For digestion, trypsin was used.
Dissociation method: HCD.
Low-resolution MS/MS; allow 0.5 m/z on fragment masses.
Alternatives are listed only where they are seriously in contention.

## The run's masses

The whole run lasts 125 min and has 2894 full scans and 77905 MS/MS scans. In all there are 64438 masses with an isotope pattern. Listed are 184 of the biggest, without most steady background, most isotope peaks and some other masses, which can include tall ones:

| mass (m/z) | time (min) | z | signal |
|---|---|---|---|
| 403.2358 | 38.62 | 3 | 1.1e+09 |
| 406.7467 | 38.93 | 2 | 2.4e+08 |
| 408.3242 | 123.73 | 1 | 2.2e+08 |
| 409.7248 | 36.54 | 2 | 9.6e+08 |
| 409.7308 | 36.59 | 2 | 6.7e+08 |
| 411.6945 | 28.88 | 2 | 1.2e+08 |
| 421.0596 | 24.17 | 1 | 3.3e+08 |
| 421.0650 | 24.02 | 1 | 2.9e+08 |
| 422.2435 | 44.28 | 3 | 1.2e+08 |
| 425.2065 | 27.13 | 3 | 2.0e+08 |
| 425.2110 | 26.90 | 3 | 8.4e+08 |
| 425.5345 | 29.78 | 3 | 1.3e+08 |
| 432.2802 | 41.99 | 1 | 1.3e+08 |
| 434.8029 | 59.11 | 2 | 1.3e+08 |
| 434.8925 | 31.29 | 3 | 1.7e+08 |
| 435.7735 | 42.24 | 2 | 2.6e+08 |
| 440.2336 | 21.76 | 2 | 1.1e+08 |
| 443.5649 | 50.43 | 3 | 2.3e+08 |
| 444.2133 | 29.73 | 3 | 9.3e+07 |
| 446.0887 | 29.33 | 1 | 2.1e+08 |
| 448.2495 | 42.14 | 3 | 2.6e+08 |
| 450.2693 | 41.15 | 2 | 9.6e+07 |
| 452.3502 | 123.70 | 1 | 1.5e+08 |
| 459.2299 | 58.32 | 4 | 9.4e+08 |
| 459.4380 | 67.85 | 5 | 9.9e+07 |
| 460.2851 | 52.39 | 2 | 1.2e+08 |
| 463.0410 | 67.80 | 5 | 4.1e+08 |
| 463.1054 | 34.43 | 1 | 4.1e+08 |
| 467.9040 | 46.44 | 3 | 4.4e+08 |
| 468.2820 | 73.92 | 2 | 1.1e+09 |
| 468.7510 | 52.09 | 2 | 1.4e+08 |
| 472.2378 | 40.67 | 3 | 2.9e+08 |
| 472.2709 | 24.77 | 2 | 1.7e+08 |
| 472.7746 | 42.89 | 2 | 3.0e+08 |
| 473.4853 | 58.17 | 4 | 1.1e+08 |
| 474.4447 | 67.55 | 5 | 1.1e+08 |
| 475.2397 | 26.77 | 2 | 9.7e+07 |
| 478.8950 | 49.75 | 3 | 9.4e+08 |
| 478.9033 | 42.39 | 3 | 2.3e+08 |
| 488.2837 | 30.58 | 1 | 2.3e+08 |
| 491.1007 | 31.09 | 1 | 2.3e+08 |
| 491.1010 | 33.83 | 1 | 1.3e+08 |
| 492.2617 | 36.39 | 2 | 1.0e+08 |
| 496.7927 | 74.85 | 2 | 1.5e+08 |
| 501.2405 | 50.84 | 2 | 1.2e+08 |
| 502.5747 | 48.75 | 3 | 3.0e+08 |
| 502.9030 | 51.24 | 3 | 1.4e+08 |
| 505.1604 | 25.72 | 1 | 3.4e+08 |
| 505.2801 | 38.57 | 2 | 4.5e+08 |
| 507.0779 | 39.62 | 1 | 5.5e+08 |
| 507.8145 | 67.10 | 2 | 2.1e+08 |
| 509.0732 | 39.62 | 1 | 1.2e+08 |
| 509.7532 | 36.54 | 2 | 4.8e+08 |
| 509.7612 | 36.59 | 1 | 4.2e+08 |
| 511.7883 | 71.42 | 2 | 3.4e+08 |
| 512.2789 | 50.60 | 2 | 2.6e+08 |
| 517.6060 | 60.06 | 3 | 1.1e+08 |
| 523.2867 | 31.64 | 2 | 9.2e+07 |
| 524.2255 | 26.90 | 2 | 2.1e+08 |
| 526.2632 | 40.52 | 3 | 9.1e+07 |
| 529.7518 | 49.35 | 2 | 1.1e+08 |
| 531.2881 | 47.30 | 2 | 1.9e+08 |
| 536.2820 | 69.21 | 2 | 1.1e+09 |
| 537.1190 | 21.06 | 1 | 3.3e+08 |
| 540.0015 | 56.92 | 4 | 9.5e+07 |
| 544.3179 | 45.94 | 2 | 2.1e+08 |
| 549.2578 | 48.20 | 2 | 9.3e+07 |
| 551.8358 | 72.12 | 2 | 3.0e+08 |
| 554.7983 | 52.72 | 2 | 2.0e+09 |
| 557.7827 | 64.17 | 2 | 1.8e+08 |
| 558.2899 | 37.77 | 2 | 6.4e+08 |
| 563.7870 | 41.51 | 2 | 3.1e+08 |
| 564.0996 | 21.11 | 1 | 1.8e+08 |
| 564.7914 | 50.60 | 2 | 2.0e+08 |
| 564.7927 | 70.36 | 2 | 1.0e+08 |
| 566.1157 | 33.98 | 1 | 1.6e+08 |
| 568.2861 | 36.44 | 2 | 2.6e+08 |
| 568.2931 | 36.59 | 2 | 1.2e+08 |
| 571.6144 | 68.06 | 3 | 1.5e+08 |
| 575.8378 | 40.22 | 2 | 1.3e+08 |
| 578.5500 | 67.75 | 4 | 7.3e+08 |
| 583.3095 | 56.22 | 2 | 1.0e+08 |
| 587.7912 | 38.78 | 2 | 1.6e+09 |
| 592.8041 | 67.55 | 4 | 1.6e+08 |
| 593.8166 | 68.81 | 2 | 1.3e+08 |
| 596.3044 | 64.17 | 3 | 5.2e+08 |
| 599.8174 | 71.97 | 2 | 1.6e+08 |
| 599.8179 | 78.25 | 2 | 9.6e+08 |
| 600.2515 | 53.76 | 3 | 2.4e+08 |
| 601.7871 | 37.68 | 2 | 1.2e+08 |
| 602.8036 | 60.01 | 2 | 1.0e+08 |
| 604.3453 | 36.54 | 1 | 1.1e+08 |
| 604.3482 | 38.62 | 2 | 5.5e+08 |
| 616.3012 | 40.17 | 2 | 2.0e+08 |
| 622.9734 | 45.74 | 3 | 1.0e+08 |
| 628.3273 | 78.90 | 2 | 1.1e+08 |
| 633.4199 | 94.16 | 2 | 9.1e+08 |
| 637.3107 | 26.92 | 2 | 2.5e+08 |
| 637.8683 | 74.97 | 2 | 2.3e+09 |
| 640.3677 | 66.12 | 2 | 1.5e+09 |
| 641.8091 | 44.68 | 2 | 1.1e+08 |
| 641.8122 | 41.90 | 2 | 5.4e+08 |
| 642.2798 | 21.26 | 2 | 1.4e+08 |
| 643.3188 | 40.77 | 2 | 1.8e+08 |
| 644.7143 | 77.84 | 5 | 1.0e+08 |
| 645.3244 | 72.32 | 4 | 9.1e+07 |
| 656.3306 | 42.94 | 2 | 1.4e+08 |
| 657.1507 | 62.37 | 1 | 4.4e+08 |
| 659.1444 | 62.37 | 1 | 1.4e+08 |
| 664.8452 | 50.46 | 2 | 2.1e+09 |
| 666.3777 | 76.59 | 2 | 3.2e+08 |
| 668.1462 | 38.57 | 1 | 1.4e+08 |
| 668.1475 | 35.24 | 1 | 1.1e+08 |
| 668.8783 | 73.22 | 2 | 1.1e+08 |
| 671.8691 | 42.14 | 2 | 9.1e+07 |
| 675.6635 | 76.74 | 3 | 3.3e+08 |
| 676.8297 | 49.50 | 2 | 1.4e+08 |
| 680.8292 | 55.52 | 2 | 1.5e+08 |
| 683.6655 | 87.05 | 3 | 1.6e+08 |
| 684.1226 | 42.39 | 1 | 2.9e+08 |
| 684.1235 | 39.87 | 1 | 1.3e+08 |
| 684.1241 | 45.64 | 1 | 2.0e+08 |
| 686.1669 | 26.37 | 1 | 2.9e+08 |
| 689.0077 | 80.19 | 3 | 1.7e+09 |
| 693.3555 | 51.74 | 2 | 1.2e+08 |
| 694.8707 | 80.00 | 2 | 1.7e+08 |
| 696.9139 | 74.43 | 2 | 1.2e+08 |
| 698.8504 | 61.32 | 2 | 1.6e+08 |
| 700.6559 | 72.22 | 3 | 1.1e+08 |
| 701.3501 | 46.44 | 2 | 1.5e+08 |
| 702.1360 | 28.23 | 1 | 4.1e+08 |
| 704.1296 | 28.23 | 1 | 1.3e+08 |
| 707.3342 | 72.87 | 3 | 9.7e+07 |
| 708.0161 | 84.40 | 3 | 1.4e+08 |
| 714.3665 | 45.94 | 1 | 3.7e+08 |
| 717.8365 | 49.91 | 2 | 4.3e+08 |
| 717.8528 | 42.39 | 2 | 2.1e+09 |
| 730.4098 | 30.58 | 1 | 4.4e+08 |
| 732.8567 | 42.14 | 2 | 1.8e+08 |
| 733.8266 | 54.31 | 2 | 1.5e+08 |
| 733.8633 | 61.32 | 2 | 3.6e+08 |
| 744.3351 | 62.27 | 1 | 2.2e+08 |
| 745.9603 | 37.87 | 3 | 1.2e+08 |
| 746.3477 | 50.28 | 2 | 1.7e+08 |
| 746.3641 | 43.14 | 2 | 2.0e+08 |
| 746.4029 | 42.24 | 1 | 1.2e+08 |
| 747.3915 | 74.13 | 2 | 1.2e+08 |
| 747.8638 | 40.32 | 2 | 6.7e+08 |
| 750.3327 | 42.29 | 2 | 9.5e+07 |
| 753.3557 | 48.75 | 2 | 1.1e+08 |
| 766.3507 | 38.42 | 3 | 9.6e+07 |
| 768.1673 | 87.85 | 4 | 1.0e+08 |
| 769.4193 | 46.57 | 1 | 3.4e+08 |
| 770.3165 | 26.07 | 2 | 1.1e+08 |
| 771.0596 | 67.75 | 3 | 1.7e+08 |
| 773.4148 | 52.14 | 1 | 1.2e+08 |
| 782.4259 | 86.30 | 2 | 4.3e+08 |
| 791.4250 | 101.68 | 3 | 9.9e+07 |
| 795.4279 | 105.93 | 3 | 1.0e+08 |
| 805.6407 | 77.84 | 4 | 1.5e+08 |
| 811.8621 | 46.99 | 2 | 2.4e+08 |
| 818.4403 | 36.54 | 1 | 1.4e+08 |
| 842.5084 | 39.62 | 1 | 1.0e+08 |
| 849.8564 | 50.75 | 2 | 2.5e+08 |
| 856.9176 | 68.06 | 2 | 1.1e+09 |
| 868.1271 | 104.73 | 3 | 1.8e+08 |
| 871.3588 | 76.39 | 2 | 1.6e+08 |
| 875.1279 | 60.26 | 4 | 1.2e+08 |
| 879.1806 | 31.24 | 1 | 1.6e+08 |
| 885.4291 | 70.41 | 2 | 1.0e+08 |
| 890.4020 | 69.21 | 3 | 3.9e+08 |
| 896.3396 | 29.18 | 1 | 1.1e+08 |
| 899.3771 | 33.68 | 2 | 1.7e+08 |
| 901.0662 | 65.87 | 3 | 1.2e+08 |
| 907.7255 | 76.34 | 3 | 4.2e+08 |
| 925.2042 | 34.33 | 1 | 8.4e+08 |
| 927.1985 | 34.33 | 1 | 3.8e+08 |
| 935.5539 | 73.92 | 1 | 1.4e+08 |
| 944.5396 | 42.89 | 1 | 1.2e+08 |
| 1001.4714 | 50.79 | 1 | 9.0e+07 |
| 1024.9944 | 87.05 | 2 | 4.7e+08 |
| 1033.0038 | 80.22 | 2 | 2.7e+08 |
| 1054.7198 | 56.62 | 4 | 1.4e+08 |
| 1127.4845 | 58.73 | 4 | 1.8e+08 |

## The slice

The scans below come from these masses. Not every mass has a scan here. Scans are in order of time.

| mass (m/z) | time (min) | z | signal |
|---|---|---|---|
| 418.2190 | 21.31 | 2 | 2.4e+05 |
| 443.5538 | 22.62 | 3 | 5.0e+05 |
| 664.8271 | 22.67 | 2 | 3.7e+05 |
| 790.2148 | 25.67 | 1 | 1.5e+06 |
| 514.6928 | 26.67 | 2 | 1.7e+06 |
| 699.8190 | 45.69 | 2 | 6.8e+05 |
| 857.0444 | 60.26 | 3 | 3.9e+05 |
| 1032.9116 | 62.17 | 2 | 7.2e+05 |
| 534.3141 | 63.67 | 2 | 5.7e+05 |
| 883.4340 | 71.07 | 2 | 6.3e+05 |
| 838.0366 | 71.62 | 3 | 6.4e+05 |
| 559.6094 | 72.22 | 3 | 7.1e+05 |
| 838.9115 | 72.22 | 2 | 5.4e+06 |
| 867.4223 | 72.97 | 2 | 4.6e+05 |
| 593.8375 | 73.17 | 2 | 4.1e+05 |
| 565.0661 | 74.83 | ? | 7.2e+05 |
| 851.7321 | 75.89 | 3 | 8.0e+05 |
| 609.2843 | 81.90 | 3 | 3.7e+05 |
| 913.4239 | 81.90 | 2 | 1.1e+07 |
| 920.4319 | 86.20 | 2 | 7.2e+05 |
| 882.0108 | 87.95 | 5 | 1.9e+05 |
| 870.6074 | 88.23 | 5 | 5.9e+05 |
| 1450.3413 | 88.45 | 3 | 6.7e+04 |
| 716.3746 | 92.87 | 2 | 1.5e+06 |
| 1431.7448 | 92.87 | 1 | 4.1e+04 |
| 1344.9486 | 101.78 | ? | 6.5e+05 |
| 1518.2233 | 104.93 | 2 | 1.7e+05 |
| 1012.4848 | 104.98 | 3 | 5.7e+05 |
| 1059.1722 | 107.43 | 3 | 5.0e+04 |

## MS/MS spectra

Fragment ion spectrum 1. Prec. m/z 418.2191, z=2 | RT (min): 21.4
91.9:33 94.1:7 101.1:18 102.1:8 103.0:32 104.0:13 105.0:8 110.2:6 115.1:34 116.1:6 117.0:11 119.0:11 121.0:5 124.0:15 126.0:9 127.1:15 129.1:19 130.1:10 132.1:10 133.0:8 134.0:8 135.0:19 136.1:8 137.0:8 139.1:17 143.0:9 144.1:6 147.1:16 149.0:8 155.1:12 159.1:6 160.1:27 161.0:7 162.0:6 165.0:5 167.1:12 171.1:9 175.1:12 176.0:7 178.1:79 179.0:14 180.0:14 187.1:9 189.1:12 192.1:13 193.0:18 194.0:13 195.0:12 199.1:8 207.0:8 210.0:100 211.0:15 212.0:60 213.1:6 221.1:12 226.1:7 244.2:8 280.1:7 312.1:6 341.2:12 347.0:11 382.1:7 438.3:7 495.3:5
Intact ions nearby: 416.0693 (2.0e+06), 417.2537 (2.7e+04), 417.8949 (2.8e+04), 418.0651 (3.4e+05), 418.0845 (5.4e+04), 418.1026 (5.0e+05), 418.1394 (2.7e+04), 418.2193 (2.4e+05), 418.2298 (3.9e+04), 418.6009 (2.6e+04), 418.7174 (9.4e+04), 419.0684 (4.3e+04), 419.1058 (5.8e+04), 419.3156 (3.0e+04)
Rank 1: (+57.02)-GPEGPPPK [30%]; alternatively GPE(+57.02)GPPPK [5%]
Too few site-determining ions to place the modification firmly.
Peak labels (top candidate):
212.0: b_2
115.1: b_1
129.1: y_1-H2O
147.1: y_1
341.2: y_3 or b_3
244.2: y_2
438.3: y_4
226.1: y_2-H2O

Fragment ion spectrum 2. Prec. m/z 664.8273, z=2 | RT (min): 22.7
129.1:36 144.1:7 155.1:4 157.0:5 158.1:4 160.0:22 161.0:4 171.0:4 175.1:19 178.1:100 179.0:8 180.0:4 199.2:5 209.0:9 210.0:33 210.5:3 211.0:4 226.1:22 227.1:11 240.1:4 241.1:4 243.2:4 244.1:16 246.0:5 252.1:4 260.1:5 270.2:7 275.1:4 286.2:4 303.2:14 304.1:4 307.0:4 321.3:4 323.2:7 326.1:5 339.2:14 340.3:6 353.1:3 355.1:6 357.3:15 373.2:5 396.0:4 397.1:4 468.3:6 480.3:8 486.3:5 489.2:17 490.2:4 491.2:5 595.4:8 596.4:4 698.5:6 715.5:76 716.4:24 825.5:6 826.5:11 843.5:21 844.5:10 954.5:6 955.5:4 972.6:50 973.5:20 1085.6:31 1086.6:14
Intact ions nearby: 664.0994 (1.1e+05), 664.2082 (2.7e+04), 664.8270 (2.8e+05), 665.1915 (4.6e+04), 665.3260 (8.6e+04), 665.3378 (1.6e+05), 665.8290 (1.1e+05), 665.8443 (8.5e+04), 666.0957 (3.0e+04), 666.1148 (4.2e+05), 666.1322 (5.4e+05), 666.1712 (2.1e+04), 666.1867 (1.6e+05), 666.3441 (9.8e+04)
Rank 1: DKLEQPEGEQR [99%]
Peak labels:
715.5: y_6
972.6: y_8
1085.6: y_9
716.4: y_6 iso1
226.1: b_2-H2O
843.5: y_7
973.5: y_8 iso1
175.1: y_1
489.2: y_4
244.1: b_2
357.3: b_3
1086.6: y_9 iso1
339.2: b_3-H2O
303.2: y_2
826.5: y_7-NH3
844.5: y_7 iso1
954.5: y_8-H2O
468.3: b_4-H2O
825.5: y_7-H2O
486.3: b_4
490.2: y_4 iso1
286.2: y_2-NH3

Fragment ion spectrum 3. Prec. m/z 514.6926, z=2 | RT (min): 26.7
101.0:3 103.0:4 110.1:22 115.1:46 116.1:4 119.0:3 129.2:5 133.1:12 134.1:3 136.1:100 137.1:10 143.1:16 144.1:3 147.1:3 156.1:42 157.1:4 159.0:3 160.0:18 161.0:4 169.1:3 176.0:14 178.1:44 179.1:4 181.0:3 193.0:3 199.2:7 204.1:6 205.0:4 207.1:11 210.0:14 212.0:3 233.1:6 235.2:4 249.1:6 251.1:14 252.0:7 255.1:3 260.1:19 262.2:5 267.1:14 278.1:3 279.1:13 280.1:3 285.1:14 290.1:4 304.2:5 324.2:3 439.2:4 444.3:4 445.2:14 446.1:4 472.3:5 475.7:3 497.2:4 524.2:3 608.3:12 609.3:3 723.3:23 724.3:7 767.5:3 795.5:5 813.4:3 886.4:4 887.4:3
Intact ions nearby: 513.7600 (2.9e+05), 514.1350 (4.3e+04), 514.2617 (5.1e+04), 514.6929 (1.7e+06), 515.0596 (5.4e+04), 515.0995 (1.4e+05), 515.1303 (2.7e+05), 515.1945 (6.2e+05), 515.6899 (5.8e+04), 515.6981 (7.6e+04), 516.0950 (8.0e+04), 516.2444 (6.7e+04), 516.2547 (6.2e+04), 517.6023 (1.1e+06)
Rank 1: AAYDYC(+57.02)EH [99%]
Peak labels:
136.1: Y immonium
115.1: a_2
156.1: y_1
723.3: y_5
110.1: H immonium
143.1: b_2
445.2: y_3
267.1: y_2-H2O
285.1: y_2
608.3: y_4
724.3: y_5 iso1
446.1: y_3 iso1
886.4: y_6
609.3: y_4 iso1
278.1: a_3

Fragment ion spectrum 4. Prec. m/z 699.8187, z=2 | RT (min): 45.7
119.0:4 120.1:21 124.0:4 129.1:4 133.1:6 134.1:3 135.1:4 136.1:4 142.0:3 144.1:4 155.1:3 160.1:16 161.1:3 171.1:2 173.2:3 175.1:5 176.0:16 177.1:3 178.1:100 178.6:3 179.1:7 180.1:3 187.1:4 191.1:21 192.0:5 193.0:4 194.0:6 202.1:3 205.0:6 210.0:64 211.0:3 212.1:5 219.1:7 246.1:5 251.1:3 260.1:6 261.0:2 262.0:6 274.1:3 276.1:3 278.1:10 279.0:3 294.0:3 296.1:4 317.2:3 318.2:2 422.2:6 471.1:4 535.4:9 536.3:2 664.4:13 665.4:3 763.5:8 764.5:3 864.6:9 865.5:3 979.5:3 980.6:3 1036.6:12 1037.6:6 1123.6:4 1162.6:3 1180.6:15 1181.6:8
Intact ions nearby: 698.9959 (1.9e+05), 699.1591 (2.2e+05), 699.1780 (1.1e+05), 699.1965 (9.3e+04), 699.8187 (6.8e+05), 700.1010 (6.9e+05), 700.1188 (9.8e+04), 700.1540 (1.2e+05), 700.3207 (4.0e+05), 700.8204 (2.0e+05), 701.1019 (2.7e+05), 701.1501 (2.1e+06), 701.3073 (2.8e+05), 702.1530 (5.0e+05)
Rank 1: AFGSGDTVELSC(+57.02)R [99%]
Peak labels:
120.1: F immonium
191.1: a_2
1180.6: y_11
664.4: y_5
1036.6: y_9
535.4: y_4
864.6: y_7
1181.6: y_11 iso1
763.5: y_6
219.1: b_2
1037.6: y_9 iso1
422.2: y_3
175.1: y_1
1123.6: y_10
865.5: y_7 iso1
276.1: b_3
764.5: y_6 iso1
979.5: y_8
665.4: y_5 iso1
1162.6: y_11-H2O
317.2: y_2-H2O
536.3: y_4 iso1

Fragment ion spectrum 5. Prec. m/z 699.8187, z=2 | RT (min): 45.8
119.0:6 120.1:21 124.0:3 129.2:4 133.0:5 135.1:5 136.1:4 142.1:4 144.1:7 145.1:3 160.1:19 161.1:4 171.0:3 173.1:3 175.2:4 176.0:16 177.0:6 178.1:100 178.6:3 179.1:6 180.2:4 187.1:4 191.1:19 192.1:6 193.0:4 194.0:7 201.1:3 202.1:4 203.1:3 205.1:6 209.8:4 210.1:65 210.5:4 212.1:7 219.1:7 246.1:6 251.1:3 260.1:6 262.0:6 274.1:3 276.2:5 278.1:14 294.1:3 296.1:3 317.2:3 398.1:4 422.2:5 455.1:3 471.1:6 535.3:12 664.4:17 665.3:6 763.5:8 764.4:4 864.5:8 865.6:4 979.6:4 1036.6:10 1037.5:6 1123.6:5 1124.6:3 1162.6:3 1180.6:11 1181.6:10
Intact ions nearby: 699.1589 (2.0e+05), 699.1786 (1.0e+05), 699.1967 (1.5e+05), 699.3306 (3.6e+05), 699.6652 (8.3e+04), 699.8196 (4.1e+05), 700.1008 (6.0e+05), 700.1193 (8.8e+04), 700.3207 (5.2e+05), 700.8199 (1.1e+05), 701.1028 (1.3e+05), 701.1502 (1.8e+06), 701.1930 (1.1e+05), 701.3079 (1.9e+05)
The same precursor as scan 4 and at about the same time. Shared peaks include scan 4's y_1, y_3, y_5, y_6, y_8, y_9, y_10 and y_11.
Rank 1: AFGSGDTVELSC(+57.02)R [99%]
Peak labels:
120.1: F immonium
191.1: a_2
664.4: y_5
535.3: b_6 or y_4
1180.6: y_11
1036.6: y_9
1181.6: y_11 iso1
763.5: y_6
219.1: b_2
665.3: y_5 iso1
1037.5: y_9 iso1
422.2: y_3
276.2: b_3
1123.6: y_10
175.2: y_1
764.4: y_6 iso1
979.6: y_8
1124.6: y_10 iso1
1162.6: y_11-H2O
201.1: b_2-H2O
317.2: y_2-H2O

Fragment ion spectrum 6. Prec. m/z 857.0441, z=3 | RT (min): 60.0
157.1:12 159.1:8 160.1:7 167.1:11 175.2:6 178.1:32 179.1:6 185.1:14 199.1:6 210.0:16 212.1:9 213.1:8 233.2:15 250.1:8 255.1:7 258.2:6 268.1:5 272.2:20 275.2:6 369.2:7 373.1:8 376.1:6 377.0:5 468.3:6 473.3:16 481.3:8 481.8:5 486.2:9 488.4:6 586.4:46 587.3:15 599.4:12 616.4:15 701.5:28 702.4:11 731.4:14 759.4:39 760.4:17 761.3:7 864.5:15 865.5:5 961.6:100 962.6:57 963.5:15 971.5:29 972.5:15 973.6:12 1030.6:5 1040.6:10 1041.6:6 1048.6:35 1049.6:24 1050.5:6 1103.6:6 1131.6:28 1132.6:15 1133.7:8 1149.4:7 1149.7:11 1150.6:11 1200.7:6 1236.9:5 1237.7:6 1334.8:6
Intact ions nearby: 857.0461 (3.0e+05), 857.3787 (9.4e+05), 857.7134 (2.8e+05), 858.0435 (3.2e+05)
Rank 1: SAIIM(+57.02)MC(+57.02)PDC(+57.02)PSTSPYDLSNPR [25%]; alternatively SAIIMM(+57.02)C(+57.02)PDC(+57.02)PSTSPYDLSNPR [20%]; alternatively SAIIMMC(+57.02)PD(+57.02)C(+57.02)PSTSPYDLSNPR [15%]; alternatively (+57.02)-SAIIMMC(+57.02)PDC(+57.02)PSTSPYDLSNPR [15%]
Too few site-determining ions to place the modification firmly.
Peak labels (top candidate):
961.6: y_8
962.6: y_8 iso1
586.4: y_5
1048.6: y_9
1131.6: y_10-H2O
701.5: y_6
1049.6: y_9 iso1
272.2: y_2 or b_3
473.3: y_4
1132.6: y_10-H2O iso1
864.5: y_7 or b_7
587.3: y_5 iso1
157.1: y_1-H2O
702.4: y_6 iso1
159.1: b_2
175.2: y_1
1030.6: y_9-H2O

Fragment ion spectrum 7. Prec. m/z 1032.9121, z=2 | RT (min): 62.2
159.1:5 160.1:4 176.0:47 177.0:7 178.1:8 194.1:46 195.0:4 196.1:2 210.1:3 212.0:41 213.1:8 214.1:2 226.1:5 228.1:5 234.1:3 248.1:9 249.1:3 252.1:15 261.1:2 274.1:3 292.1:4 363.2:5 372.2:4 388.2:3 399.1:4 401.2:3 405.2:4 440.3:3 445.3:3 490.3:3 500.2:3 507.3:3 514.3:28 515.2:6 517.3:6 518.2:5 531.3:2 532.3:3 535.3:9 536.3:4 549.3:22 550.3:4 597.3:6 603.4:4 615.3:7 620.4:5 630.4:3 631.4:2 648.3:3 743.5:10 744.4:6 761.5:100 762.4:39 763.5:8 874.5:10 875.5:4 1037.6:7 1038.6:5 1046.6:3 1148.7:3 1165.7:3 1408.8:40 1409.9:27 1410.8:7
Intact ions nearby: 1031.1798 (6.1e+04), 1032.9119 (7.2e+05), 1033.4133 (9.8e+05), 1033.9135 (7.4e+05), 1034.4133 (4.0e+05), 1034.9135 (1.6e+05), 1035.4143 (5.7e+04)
Rank 1: no peptide assigned

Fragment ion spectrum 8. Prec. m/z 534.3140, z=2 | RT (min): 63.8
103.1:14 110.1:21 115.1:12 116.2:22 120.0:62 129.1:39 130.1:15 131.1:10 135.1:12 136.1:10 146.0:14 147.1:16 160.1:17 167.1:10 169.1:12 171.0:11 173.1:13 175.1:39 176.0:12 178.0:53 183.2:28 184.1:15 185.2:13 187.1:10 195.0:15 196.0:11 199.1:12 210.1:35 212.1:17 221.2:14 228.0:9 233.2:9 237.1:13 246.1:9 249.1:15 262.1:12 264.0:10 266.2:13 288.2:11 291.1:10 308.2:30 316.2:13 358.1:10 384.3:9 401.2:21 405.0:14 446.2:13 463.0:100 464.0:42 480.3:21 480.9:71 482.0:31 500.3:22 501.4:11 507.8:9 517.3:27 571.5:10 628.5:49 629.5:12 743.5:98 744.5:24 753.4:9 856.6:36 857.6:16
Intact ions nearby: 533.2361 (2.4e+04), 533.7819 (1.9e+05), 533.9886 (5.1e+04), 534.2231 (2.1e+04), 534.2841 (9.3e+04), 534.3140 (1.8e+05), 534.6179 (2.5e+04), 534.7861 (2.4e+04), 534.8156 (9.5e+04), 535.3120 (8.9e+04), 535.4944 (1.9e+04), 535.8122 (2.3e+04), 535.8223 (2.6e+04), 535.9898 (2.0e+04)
Rank 1: NPLDGAVLLR [99%]
Peak labels:
743.5: y_7
628.5: y_6
175.1: y_1
856.6: y_8
308.2: b_3-NH3
744.5: y_7 iso1
500.3: y_4
401.2: y_3
480.3: b_5-NH3
212.1: b_2
857.6: y_8 iso1
195.0: b_2-NH3
629.5: y_6 iso1
288.2: y_2
571.5: y_5
384.3: y_3-NH3

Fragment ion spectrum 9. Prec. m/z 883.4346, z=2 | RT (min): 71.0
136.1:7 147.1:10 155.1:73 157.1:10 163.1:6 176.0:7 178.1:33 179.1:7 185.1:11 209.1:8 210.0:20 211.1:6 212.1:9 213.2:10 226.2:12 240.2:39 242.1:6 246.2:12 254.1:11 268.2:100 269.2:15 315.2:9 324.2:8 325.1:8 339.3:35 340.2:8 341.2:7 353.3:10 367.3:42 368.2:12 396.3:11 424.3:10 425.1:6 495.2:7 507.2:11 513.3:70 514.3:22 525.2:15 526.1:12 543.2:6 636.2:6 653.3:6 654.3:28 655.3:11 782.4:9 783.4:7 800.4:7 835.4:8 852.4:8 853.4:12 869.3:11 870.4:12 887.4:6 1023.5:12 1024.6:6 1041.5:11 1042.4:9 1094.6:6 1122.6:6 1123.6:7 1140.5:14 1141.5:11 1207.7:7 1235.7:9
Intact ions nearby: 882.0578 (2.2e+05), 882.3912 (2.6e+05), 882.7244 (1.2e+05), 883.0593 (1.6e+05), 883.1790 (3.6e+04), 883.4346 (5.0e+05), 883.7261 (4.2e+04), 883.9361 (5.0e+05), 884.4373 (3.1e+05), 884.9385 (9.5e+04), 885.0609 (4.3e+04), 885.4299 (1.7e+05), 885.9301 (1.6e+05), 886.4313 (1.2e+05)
Rank 1: QPDSNEESPGVIPGIVGA [99%]
Peak labels:
513.3: y_6
654.3: b_6-NH3
514.3: y_6 iso1
525.2: b_5-NH3
1140.5: b_11
226.2: b_2
1023.5: b_10-H2O
246.2: y_3
870.4: b_8-NH3
655.3: b_6-NH3 iso1
1141.5: b_11 iso1
1041.5: b_10
869.3: b_8-H2O
147.1: y_2
1042.4: b_10 iso1
782.4: y_9
209.1: b_2-NH3
324.2: b_3-NH3
1123.6: b_11-NH3
800.4: b_7
887.4: b_8
1122.6: b_11-H2O
653.3: b_6-H2O

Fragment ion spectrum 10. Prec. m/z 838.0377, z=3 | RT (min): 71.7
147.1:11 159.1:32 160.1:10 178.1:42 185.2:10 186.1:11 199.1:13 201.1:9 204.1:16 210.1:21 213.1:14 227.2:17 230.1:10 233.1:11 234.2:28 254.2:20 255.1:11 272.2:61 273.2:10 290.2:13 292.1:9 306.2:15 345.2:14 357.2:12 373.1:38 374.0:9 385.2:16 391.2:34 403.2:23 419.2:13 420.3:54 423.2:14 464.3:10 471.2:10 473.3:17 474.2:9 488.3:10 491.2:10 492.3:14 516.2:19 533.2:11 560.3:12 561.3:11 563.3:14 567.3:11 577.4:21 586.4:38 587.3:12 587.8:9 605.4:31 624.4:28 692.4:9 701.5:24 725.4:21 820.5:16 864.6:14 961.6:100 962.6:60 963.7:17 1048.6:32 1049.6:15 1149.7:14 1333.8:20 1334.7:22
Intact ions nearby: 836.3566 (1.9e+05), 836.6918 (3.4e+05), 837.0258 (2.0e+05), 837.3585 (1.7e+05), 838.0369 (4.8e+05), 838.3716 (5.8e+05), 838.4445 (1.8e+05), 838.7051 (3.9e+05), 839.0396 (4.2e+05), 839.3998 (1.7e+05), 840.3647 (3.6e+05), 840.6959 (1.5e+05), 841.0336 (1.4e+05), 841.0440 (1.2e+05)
Rank 1: SAIIMMC(+57.02)PDC(+57.02)PSTSPYDLSNPR [99%]
Peak labels:
961.6: y_8
272.2: y_2 or b_3
962.6: y_8 iso1
586.4: y_5
1048.6: y_9
159.1: b_2
701.5: y_6
1333.8: y_12
254.2: b_3-H2O or y_2-H2O
473.3: y_4
385.2: b_4
1049.6: y_9 iso1
1149.7: y_10
864.6: y_7
587.3: y_5 iso1
488.3: a_5

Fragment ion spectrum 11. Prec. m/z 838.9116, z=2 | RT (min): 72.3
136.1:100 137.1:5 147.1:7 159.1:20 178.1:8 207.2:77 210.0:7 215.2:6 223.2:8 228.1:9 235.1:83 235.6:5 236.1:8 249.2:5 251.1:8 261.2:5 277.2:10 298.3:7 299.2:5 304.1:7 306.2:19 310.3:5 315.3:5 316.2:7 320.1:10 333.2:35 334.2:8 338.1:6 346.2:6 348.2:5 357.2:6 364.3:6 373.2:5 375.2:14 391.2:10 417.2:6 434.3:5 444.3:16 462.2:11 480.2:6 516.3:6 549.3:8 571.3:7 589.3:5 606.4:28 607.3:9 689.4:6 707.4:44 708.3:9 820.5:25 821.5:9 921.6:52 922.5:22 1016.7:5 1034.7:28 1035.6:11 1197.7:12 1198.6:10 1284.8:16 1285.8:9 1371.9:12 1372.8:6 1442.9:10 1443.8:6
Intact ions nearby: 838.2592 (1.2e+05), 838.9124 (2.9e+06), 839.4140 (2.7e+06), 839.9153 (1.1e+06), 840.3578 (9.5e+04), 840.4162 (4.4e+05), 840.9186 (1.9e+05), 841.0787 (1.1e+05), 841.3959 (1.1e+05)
Rank 1: YAASSYLTLTGSEWK [99%]
Peak labels:
235.1: b_2
207.2: a_2
921.6: y_8
707.4: y_6
333.2: y_2
606.4: y_5
1034.7: y_9
820.5: y_7
922.5: y_8 iso1
159.1: W immonium
306.2: b_3
444.3: y_3-H2O
1284.8: y_11
375.2: b_4-H2O
1371.9: y_12
1197.7: y_10
1035.6: y_9 iso1
462.2: y_3 or b_5-H2O
1198.6: y_10 iso1
1442.9: y_13
708.3: y_6 iso1
607.3: y_5 iso1
821.5: y_7 iso1
1285.8: y_11 iso1
549.3: y_4
316.2: y_2-NH3
147.1: y_1
1443.8: y_13 iso1
1372.8: y_12 iso1
480.2: b_5
689.4: y_6-H2O
1016.7: y_9-H2O
589.3: y_5-NH3
315.3: y_2-H2O

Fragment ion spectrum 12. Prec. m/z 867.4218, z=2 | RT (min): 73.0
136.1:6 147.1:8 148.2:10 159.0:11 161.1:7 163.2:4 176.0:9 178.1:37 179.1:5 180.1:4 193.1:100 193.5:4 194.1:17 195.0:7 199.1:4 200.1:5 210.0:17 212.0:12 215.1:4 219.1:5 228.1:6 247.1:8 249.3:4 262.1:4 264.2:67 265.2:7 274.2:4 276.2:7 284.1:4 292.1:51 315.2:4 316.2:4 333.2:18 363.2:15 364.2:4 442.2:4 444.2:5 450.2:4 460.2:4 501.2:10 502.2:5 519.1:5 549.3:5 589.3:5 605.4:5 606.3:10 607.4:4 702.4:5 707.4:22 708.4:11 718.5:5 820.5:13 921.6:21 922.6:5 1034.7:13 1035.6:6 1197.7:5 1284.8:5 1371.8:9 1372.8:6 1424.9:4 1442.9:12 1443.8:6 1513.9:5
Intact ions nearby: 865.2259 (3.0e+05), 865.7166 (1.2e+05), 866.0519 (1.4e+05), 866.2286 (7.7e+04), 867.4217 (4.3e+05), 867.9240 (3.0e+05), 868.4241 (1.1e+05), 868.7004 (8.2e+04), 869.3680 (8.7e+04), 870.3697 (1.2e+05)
Against scan 11, this peptide measures about 57.02 Da heavier. The peaks in common include scan 11's y_6, y_7, y_8, y_9, y_10, y_11, y_12 and y_13. Shifted by that mass: that scan's b_2 to 292.1, b_3 to 363.2.
Rank 1: (+57.02)-YAASSYLTLTGSEWK [85%]
Peak labels:
193.1: a_1
264.2: a_2
292.1: b_2
707.4: y_6
921.6: y_8
333.2: y_2
363.2: b_3
1034.7: y_9
820.5: y_7
1442.9: y_13
159.0: W immonium
708.4: y_6 iso1
606.3: y_5
1371.8: y_12
147.1: y_1
1443.8: y_13 iso1
1372.8: y_12 iso1
1035.6: y_9 iso1
136.1: Y immonium
589.3: y_5-NH3
1284.8: y_11
922.6: y_8 iso1
444.2: y_3-H2O
1513.9: y_14
549.3: y_4
1197.7: y_10
364.2: b_3 iso1
316.2: y_2-NH3
274.2: b_2-H2O
1424.9: y_13-H2O
450.2: b_4
315.2: y_2-H2O
607.4: y_5 iso1

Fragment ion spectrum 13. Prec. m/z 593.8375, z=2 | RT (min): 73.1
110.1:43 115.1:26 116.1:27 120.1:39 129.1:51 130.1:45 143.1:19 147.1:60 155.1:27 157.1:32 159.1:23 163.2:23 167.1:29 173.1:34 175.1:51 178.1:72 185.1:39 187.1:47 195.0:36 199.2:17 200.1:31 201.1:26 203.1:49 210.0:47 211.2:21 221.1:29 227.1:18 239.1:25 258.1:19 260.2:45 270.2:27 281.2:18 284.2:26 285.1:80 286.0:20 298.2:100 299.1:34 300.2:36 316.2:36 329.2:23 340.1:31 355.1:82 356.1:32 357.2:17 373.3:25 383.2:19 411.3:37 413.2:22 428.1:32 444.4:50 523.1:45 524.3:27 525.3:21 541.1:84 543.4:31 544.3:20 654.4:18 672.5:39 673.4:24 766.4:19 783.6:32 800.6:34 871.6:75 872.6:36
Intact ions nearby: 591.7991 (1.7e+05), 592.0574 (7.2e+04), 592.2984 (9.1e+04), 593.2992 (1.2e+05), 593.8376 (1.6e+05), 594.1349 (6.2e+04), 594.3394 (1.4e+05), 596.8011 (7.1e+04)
Rank 1: DSLAQEVALLK [99%]
Peak labels:
298.2: b_3-H2O
871.6: y_8
147.1: y_1
129.1: y_1-H2O
175.1: a_2
444.4: y_4
203.1: b_2
260.2: y_2
185.1: b_2-H2O
672.5: y_6
872.6: y_8 iso1
316.2: b_3
800.6: y_7
543.4: y_5
373.3: y_3
654.4: y_6-H2O

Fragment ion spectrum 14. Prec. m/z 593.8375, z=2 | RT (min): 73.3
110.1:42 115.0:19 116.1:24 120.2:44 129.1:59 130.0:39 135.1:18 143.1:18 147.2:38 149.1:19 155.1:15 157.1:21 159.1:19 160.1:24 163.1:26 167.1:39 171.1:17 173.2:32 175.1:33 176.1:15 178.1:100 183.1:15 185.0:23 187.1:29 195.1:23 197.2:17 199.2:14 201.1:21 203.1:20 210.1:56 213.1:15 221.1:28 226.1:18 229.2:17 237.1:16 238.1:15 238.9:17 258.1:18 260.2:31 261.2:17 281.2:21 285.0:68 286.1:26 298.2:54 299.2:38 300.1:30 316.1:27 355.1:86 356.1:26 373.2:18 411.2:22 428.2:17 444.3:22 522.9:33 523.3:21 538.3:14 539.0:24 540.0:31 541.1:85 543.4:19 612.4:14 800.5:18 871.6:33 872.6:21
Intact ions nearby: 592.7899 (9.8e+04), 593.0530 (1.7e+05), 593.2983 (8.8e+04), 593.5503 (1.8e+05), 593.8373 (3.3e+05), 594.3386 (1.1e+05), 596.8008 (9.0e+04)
Same precursor as scan 13 and at about the same time. Recurring here: scan 13's b_3, y_1, y_2, y_3, y_4, y_5, y_7 and y_8.
Rank 1: DSLAQEVALLK [99%]
Peak labels:
129.1: y_1-H2O
298.2: b_3-H2O
147.2: y_1
175.1: a_2
871.6: y_8
260.2: y_2
316.1: b_3
185.0: b_2-H2O
444.3: y_4
872.6: y_8 iso1
203.1: b_2
543.4: y_5
800.5: y_7
373.2: y_3

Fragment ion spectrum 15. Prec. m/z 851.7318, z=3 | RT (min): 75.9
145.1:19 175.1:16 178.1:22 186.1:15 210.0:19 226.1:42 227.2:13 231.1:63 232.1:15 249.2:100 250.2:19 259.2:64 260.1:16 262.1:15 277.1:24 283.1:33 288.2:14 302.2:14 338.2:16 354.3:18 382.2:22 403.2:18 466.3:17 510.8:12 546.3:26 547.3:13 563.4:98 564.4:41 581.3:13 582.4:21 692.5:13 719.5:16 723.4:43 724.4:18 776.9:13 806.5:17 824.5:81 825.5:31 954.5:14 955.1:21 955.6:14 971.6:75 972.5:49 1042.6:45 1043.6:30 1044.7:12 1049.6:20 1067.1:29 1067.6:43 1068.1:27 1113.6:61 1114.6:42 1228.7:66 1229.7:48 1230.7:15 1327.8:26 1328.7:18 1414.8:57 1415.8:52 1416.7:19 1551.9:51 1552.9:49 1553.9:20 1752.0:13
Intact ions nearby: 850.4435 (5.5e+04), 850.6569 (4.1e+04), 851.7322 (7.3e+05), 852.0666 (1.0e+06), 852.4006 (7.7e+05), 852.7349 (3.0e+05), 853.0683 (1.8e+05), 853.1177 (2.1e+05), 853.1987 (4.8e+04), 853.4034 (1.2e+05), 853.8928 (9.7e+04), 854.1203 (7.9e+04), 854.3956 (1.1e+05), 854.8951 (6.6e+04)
Rank 1: EFGSPQGVSLHSVDAAFTC(+57.02)PGFSR [99%]
Peak labels:
249.2: a_2
563.4: y_5
824.5: y_7
971.6: y_8
1228.7: y_11
259.2: b_2-H2O
1113.6: y_10
1414.8: y_13
1415.8: y_13 iso1
1551.9: y_14
1552.9: y_14 iso1
972.5: y_8 iso1
1229.7: y_11 iso1
1042.6: y_9
723.4: y_6
1114.6: y_10 iso1
564.4: y_5 iso1
825.5: y_7 iso1
1043.6: y_9 iso1
1067.1: y_20++
546.3: y_5-NH3
1327.8: y_12
277.1: b_2
1328.7: y_12 iso1
724.4: y_6 iso1
403.2: b_4-H2O
806.5: y_7-H2O
466.3: y_4
175.1: y_1
262.1: y_2
954.5: y_18++ or y_8-NH3
547.3: y_5-NH3 iso1
1752.0: y_16

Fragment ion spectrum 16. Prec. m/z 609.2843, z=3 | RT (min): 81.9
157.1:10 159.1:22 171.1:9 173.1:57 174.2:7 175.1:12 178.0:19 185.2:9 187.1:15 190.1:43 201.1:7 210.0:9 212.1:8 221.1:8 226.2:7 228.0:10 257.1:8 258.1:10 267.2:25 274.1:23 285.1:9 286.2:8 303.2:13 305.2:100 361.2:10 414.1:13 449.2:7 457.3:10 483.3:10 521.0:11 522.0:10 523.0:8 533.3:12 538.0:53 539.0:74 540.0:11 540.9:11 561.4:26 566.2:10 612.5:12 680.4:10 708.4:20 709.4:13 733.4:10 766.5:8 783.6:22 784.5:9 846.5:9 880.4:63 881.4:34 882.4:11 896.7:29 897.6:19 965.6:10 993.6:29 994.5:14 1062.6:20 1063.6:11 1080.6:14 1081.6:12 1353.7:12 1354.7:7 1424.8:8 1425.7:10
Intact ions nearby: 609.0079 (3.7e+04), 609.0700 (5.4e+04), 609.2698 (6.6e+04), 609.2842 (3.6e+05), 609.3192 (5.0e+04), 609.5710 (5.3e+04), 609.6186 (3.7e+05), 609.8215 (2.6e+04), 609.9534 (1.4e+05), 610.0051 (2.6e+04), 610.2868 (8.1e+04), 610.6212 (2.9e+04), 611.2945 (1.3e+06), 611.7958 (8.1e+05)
Rank 1: FFEHFGDLSSADAVLGN [99%]
Peak labels:
880.4: b_7
173.1: y_2-NH3
190.1: y_2
881.4: b_7 iso1
993.6: b_8
561.4: b_4
267.2: a_2
1062.6: b_9-H2O
708.4: b_5
994.5: b_8 iso1
1080.6: b_9
303.2: y_3
1353.7: b_12
533.3: a_4
1063.6: b_9-H2O iso1
680.4: a_5
766.5: y_15++
1424.8: b_13
1354.7: b_12 iso1

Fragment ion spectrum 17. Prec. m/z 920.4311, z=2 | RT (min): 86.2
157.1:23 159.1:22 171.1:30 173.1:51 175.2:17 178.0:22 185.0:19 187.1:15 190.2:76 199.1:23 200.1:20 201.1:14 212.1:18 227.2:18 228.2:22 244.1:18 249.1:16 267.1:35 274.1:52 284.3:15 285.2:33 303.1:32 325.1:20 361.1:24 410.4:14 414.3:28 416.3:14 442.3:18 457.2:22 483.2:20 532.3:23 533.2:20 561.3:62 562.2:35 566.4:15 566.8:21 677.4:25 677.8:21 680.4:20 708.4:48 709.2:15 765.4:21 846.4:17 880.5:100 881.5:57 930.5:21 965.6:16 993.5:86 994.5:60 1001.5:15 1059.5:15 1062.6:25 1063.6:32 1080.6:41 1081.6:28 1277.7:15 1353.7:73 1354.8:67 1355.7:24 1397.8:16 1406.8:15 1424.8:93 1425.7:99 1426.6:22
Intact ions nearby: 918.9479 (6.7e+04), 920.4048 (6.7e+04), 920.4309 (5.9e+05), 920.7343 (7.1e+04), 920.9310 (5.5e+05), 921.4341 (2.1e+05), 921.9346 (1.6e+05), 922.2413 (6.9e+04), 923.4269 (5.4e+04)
Rank 1: FFEHFGDLSSADAILGN [99%]
Peak labels:
880.5: b_7
1425.7: b_13 iso1
1424.8: b_13
993.5: b_8
190.2: y_2
1353.7: b_12
1354.8: b_12 iso1
561.3: b_4
994.5: b_8 iso1
881.5: b_7 iso1
173.1: y_2-NH3
708.4: b_5
1080.6: b_9
267.1: a_2
285.2: y_3-H2O
303.1: y_3
1081.6: b_9 iso1
677.4: b_12++
1062.6: b_9-H2O
765.4: b_6
680.4: a_5
709.2: b_5 iso1
416.3: y_4

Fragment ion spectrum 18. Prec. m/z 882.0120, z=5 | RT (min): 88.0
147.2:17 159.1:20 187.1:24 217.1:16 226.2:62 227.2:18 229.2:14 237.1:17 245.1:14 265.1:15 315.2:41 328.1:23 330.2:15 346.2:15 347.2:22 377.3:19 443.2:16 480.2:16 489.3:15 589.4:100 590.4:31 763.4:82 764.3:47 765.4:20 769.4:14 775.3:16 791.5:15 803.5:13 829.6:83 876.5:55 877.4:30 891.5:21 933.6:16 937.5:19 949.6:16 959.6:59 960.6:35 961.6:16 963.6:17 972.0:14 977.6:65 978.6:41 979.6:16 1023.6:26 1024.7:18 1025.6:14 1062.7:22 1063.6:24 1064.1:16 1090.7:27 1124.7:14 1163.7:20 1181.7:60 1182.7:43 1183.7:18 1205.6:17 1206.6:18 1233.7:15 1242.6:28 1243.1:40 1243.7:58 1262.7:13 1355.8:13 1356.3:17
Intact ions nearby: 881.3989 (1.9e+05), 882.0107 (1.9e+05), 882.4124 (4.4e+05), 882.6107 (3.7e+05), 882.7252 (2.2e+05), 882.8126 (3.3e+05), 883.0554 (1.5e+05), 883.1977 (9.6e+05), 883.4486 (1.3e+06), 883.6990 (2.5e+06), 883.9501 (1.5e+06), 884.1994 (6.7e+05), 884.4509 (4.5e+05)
Rank 1: RPC(+57.02)FSDLTLDETYVPKPFDGESFTFH(+57.02)ADIC(+57.02)TLPDTEK [20%]; alternatively RPC(+57.02)FSDLTLDETYVPKPFDGE(+57.02)SFTFHADIC(+57.02)TLPDTEK [10%]
Too few site-determining ions to place the modification firmly.
Peak labels (top candidate):
589.4: y_5
763.4: b_6
977.6: b_8
226.2: a_2
959.6: b_8-H2O
876.5: b_7
764.3: b_6 iso1
978.6: b_8 iso1
960.6: b_8-H2O iso1
590.4: y_5 iso1
877.4: b_7 iso1
1242.6: y_21++
1090.7: b_9
1062.7: a_9
377.3: y_3
963.6: y_8
147.2: y_1
1205.6: b_10
949.6: a_8
1233.7: y_21-H2O++
489.3: b_8++
803.5: y_7
1262.7: y_11

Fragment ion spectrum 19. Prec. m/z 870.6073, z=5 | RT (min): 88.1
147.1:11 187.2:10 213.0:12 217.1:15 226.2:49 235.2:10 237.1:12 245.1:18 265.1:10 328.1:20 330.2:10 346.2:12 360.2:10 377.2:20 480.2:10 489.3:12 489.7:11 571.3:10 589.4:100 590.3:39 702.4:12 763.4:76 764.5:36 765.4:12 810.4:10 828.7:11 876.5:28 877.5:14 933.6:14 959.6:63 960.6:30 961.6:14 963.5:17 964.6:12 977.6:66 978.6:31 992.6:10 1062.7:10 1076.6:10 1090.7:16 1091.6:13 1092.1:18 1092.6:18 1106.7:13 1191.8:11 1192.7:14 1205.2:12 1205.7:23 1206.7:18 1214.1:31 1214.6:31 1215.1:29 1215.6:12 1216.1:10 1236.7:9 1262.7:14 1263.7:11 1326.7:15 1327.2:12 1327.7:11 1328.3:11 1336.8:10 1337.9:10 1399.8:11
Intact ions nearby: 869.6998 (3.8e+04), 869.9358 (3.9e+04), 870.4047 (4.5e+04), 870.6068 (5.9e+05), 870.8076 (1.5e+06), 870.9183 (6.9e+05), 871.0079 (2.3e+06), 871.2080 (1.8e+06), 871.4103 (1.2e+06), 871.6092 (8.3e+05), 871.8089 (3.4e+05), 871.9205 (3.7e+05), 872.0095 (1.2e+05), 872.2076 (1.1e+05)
Rank 1: RPC(+57.02)FSDLTLDETYVPKPFDGESFTFHADIC(+57.02)TLPDTEK [99%]
Peak labels:
589.4: y_5
763.4: b_6
977.6: b_8
959.6: b_8-H2O
226.2: a_2
590.3: y_5 iso1
764.5: b_6 iso1
1214.1: y_21++
978.6: b_8 iso1
876.5: b_7
1205.7: b_10
377.2: y_3
1206.7: b_10 iso1
1092.1: y_19++ or b_28+++
963.5: y_8
1090.7: b_9
1326.7: y_23++
877.5: b_7 iso1
1262.7: y_11
1091.6: b_9 iso1
702.4: y_6
489.3: b_8++
964.6: y_8 iso1
1205.2: y_21-H2O++
1399.8: y_12
1263.7: y_11 iso1
147.1: y_1
1191.8: y_10
571.3: y_5-H2O
1062.7: a_9
1076.6: y_9

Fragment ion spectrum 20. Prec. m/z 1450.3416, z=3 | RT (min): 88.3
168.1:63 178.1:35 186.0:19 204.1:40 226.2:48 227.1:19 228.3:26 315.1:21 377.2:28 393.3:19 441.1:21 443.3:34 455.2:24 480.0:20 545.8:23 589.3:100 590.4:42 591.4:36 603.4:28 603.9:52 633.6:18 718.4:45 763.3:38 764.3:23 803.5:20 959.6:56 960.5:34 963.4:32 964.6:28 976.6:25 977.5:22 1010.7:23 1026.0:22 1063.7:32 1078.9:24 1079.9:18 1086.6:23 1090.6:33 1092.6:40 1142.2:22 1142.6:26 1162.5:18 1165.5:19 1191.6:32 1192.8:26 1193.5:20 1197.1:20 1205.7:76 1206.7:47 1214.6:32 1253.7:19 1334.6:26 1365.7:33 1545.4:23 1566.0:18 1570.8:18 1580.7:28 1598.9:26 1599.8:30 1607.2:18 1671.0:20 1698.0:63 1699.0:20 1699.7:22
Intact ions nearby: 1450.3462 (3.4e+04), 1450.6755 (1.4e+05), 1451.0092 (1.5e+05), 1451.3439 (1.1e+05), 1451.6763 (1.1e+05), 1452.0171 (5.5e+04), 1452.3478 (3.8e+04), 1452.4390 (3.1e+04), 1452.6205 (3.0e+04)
The same neutral mass as scan 19, at another charge and at about the same time. Recurring here: scan 19's b_6, b_9, b_10, y_3, y_5, y_8 and y_10.
Rank 1: RPC(+57.02)FSDLTLDETYVPKPFDGESFTFHADIC(+57.02)TLPDTEK [90%]
Peak labels:
589.3: y_5
1205.7: b_10
959.6: b_8-H2O
226.2: a_2
1206.7: b_10 iso1
718.4: b_12++
590.4: y_5 iso1
763.3: b_6
960.5: b_8-H2O iso1
1090.6: b_9
1191.6: y_10
963.4: y_8
1599.8: b_13 iso1
603.4: b_10++
377.2: y_3
1580.7: b_13-H2O
1334.6: b_11
1598.9: b_13
1192.8: y_10 iso1
545.8: b_9++
1010.7: b_17++
764.3: b_6 iso1
803.5: y_7
1165.5: y_20++
1570.8: b_27-H2O++ or a_13

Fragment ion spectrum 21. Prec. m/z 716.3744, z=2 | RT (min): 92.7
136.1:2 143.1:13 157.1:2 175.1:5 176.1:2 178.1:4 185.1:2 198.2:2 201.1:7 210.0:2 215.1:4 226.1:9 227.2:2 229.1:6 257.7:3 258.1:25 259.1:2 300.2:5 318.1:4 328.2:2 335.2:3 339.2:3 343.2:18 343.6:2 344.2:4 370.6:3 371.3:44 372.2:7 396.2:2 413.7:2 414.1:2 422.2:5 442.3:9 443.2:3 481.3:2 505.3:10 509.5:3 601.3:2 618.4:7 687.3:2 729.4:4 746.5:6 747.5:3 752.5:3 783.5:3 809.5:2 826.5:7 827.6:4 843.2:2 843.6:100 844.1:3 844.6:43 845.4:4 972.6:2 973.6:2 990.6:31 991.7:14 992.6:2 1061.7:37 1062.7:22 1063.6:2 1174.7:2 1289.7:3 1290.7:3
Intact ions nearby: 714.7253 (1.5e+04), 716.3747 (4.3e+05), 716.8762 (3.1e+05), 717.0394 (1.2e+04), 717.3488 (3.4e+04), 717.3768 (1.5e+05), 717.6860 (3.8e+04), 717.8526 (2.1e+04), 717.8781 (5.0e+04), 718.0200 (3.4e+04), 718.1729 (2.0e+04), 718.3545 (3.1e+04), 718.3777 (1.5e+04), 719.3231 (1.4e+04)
Rank 1: (+43.01)-VDIAFPQLGLC(+57.02)R [90%]
Peak labels:
843.6: y_7
371.3: b_3
1061.7: y_9
990.6: y_8
258.1: b_2
1062.7: y_9 iso1
343.2: a_3
991.7: y_8 iso1
143.1: b_1
505.3: y_4
442.3: b_4
826.5: y_7-NH3
372.2: b_3 iso1
618.4: y_5
746.5: y_6
422.2: y_7++
175.1: y_1
827.6: y_7-NH3 iso1
729.4: y_6-NH3
318.1: y_2-NH3
335.2: y_2
747.5: y_6 iso1
1289.7: y_11
443.2: b_4 iso1
1174.7: y_10
601.3: y_5-NH3
157.1: y_1-H2O
972.6: y_8-H2O

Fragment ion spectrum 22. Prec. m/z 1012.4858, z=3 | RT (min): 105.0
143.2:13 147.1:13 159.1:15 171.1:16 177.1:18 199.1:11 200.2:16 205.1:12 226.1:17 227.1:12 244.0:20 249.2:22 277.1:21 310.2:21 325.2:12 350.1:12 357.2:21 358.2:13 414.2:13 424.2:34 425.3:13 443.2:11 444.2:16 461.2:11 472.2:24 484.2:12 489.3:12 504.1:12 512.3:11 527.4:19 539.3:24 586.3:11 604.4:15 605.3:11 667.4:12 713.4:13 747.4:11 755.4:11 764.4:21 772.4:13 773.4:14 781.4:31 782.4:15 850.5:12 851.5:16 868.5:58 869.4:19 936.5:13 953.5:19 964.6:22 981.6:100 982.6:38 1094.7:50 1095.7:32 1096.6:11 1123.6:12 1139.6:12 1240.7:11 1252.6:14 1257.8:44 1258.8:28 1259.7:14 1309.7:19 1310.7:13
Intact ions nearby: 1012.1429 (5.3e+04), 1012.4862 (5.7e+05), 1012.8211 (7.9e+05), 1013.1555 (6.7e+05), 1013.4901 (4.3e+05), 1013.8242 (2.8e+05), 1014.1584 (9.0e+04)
Rank 1: GFGNIDGEYWLGLENIYLLSNQDNYK [99%]
Peak labels:
981.6: y_8
868.5: y_7
1094.7: y_9
1257.8: y_10
982.6: y_8 iso1
424.2: y_3
1095.7: y_9 iso1
781.4: y_6
1258.8: y_10 iso1
539.3: y_4
964.6: y_8-NH3
310.2: y_2
764.4: y_6-NH3
953.5: b_9
1309.7: b_12
869.4: y_7 iso1
177.1: a_2
851.5: y_7-NH3
604.4: b_6
159.1: W immonium
782.4: y_6 iso1
1252.6: b_11
773.4: b_8-NH3
425.3: y_3 iso1
936.5: b_9-NH3
1310.7: b_12 iso1
147.1: y_1
772.4: b_8-H2O
1123.6: y_18++
1139.6: b_10
489.3: b_5
667.4: y_5
850.5: y_7-H2O
205.1: b_2
586.3: b_6-H2O

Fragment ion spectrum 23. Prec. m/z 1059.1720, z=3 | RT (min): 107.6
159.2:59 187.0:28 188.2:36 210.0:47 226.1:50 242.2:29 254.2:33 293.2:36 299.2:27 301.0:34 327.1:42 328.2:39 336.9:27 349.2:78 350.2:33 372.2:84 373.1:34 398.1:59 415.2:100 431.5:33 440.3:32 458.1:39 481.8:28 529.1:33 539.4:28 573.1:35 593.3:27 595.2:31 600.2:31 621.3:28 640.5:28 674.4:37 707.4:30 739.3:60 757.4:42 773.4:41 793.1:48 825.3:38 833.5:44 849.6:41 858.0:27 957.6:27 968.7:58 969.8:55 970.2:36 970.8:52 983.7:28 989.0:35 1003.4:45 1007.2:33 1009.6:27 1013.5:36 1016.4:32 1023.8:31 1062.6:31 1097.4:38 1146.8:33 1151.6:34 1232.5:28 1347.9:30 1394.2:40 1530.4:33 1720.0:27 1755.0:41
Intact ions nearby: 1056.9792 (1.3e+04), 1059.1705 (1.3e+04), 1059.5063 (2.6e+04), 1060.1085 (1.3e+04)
Rank 1: no peptide assigned

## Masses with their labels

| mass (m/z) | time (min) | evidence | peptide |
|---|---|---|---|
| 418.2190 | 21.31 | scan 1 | (+57.02)-GPEGPPPK (only a guess) |
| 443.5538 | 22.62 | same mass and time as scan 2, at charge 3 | DKLEQPEGEQR |
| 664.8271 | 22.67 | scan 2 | DKLEQPEGEQR |
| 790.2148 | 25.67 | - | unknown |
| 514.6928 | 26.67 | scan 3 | AAYDYC(+57.02)EH |
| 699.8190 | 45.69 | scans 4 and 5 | AFGSGDTVELSC(+57.02)R |
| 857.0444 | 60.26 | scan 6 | SAIIM(+57.02)MC(+57.02)PDC(+57.02)PSTSPYDLSNPR (only a guess) |
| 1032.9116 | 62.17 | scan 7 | unknown |
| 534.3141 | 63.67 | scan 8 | NPLDGAVLLR |
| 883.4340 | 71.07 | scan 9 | QPDSNEESPGVIPGIVGA |
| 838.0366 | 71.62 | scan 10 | SAIIMMC(+57.02)PDC(+57.02)PSTSPYDLSNPR |
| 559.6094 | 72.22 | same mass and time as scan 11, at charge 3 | YAASSYLTLTGSEWK |
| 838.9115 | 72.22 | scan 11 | YAASSYLTLTGSEWK |
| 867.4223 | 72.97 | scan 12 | (+57.02)-YAASSYLTLTGSEWK |
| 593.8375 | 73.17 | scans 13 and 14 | DSLAQEVALLK |
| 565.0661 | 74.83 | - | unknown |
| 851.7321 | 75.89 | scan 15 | EFGSPQGVSLHSVDAAFTC(+57.02)PGFSR |
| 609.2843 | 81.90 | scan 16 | FFEHFGDLSSADAVLGN |
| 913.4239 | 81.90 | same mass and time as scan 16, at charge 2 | FFEHFGDLSSADAVLGN |
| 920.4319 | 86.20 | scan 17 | FFEHFGDLSSADAILGN |
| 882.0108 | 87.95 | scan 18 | RPC(+57.02)FSDLTLDETYVPKPFDGESFTFH(+57.02)ADIC(+57.02)TLPDTEK (only a guess) |
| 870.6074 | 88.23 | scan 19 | RPC(+57.02)FSDLTLDETYVPKPFDGESFTFHADIC(+57.02)TLPDTEK |
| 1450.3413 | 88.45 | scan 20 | RPC(+57.02)FSDLTLDETYVPKPFDGESFTFHADIC(+57.02)TLPDTEK |
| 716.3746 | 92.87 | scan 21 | (+43.01)-VDIAFPQLGLC(+57.02)R |
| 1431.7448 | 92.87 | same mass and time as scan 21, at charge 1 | (+43.01)-VDIAFPQLGLC(+57.02)R |
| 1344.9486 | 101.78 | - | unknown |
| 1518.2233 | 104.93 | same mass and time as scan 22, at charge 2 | GFGNIDGEYWLGLENIYLLSNQDNYK |
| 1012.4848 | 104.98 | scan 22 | GFGNIDGEYWLGLENIYLLSNQDNYK |
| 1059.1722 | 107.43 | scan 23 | unknown |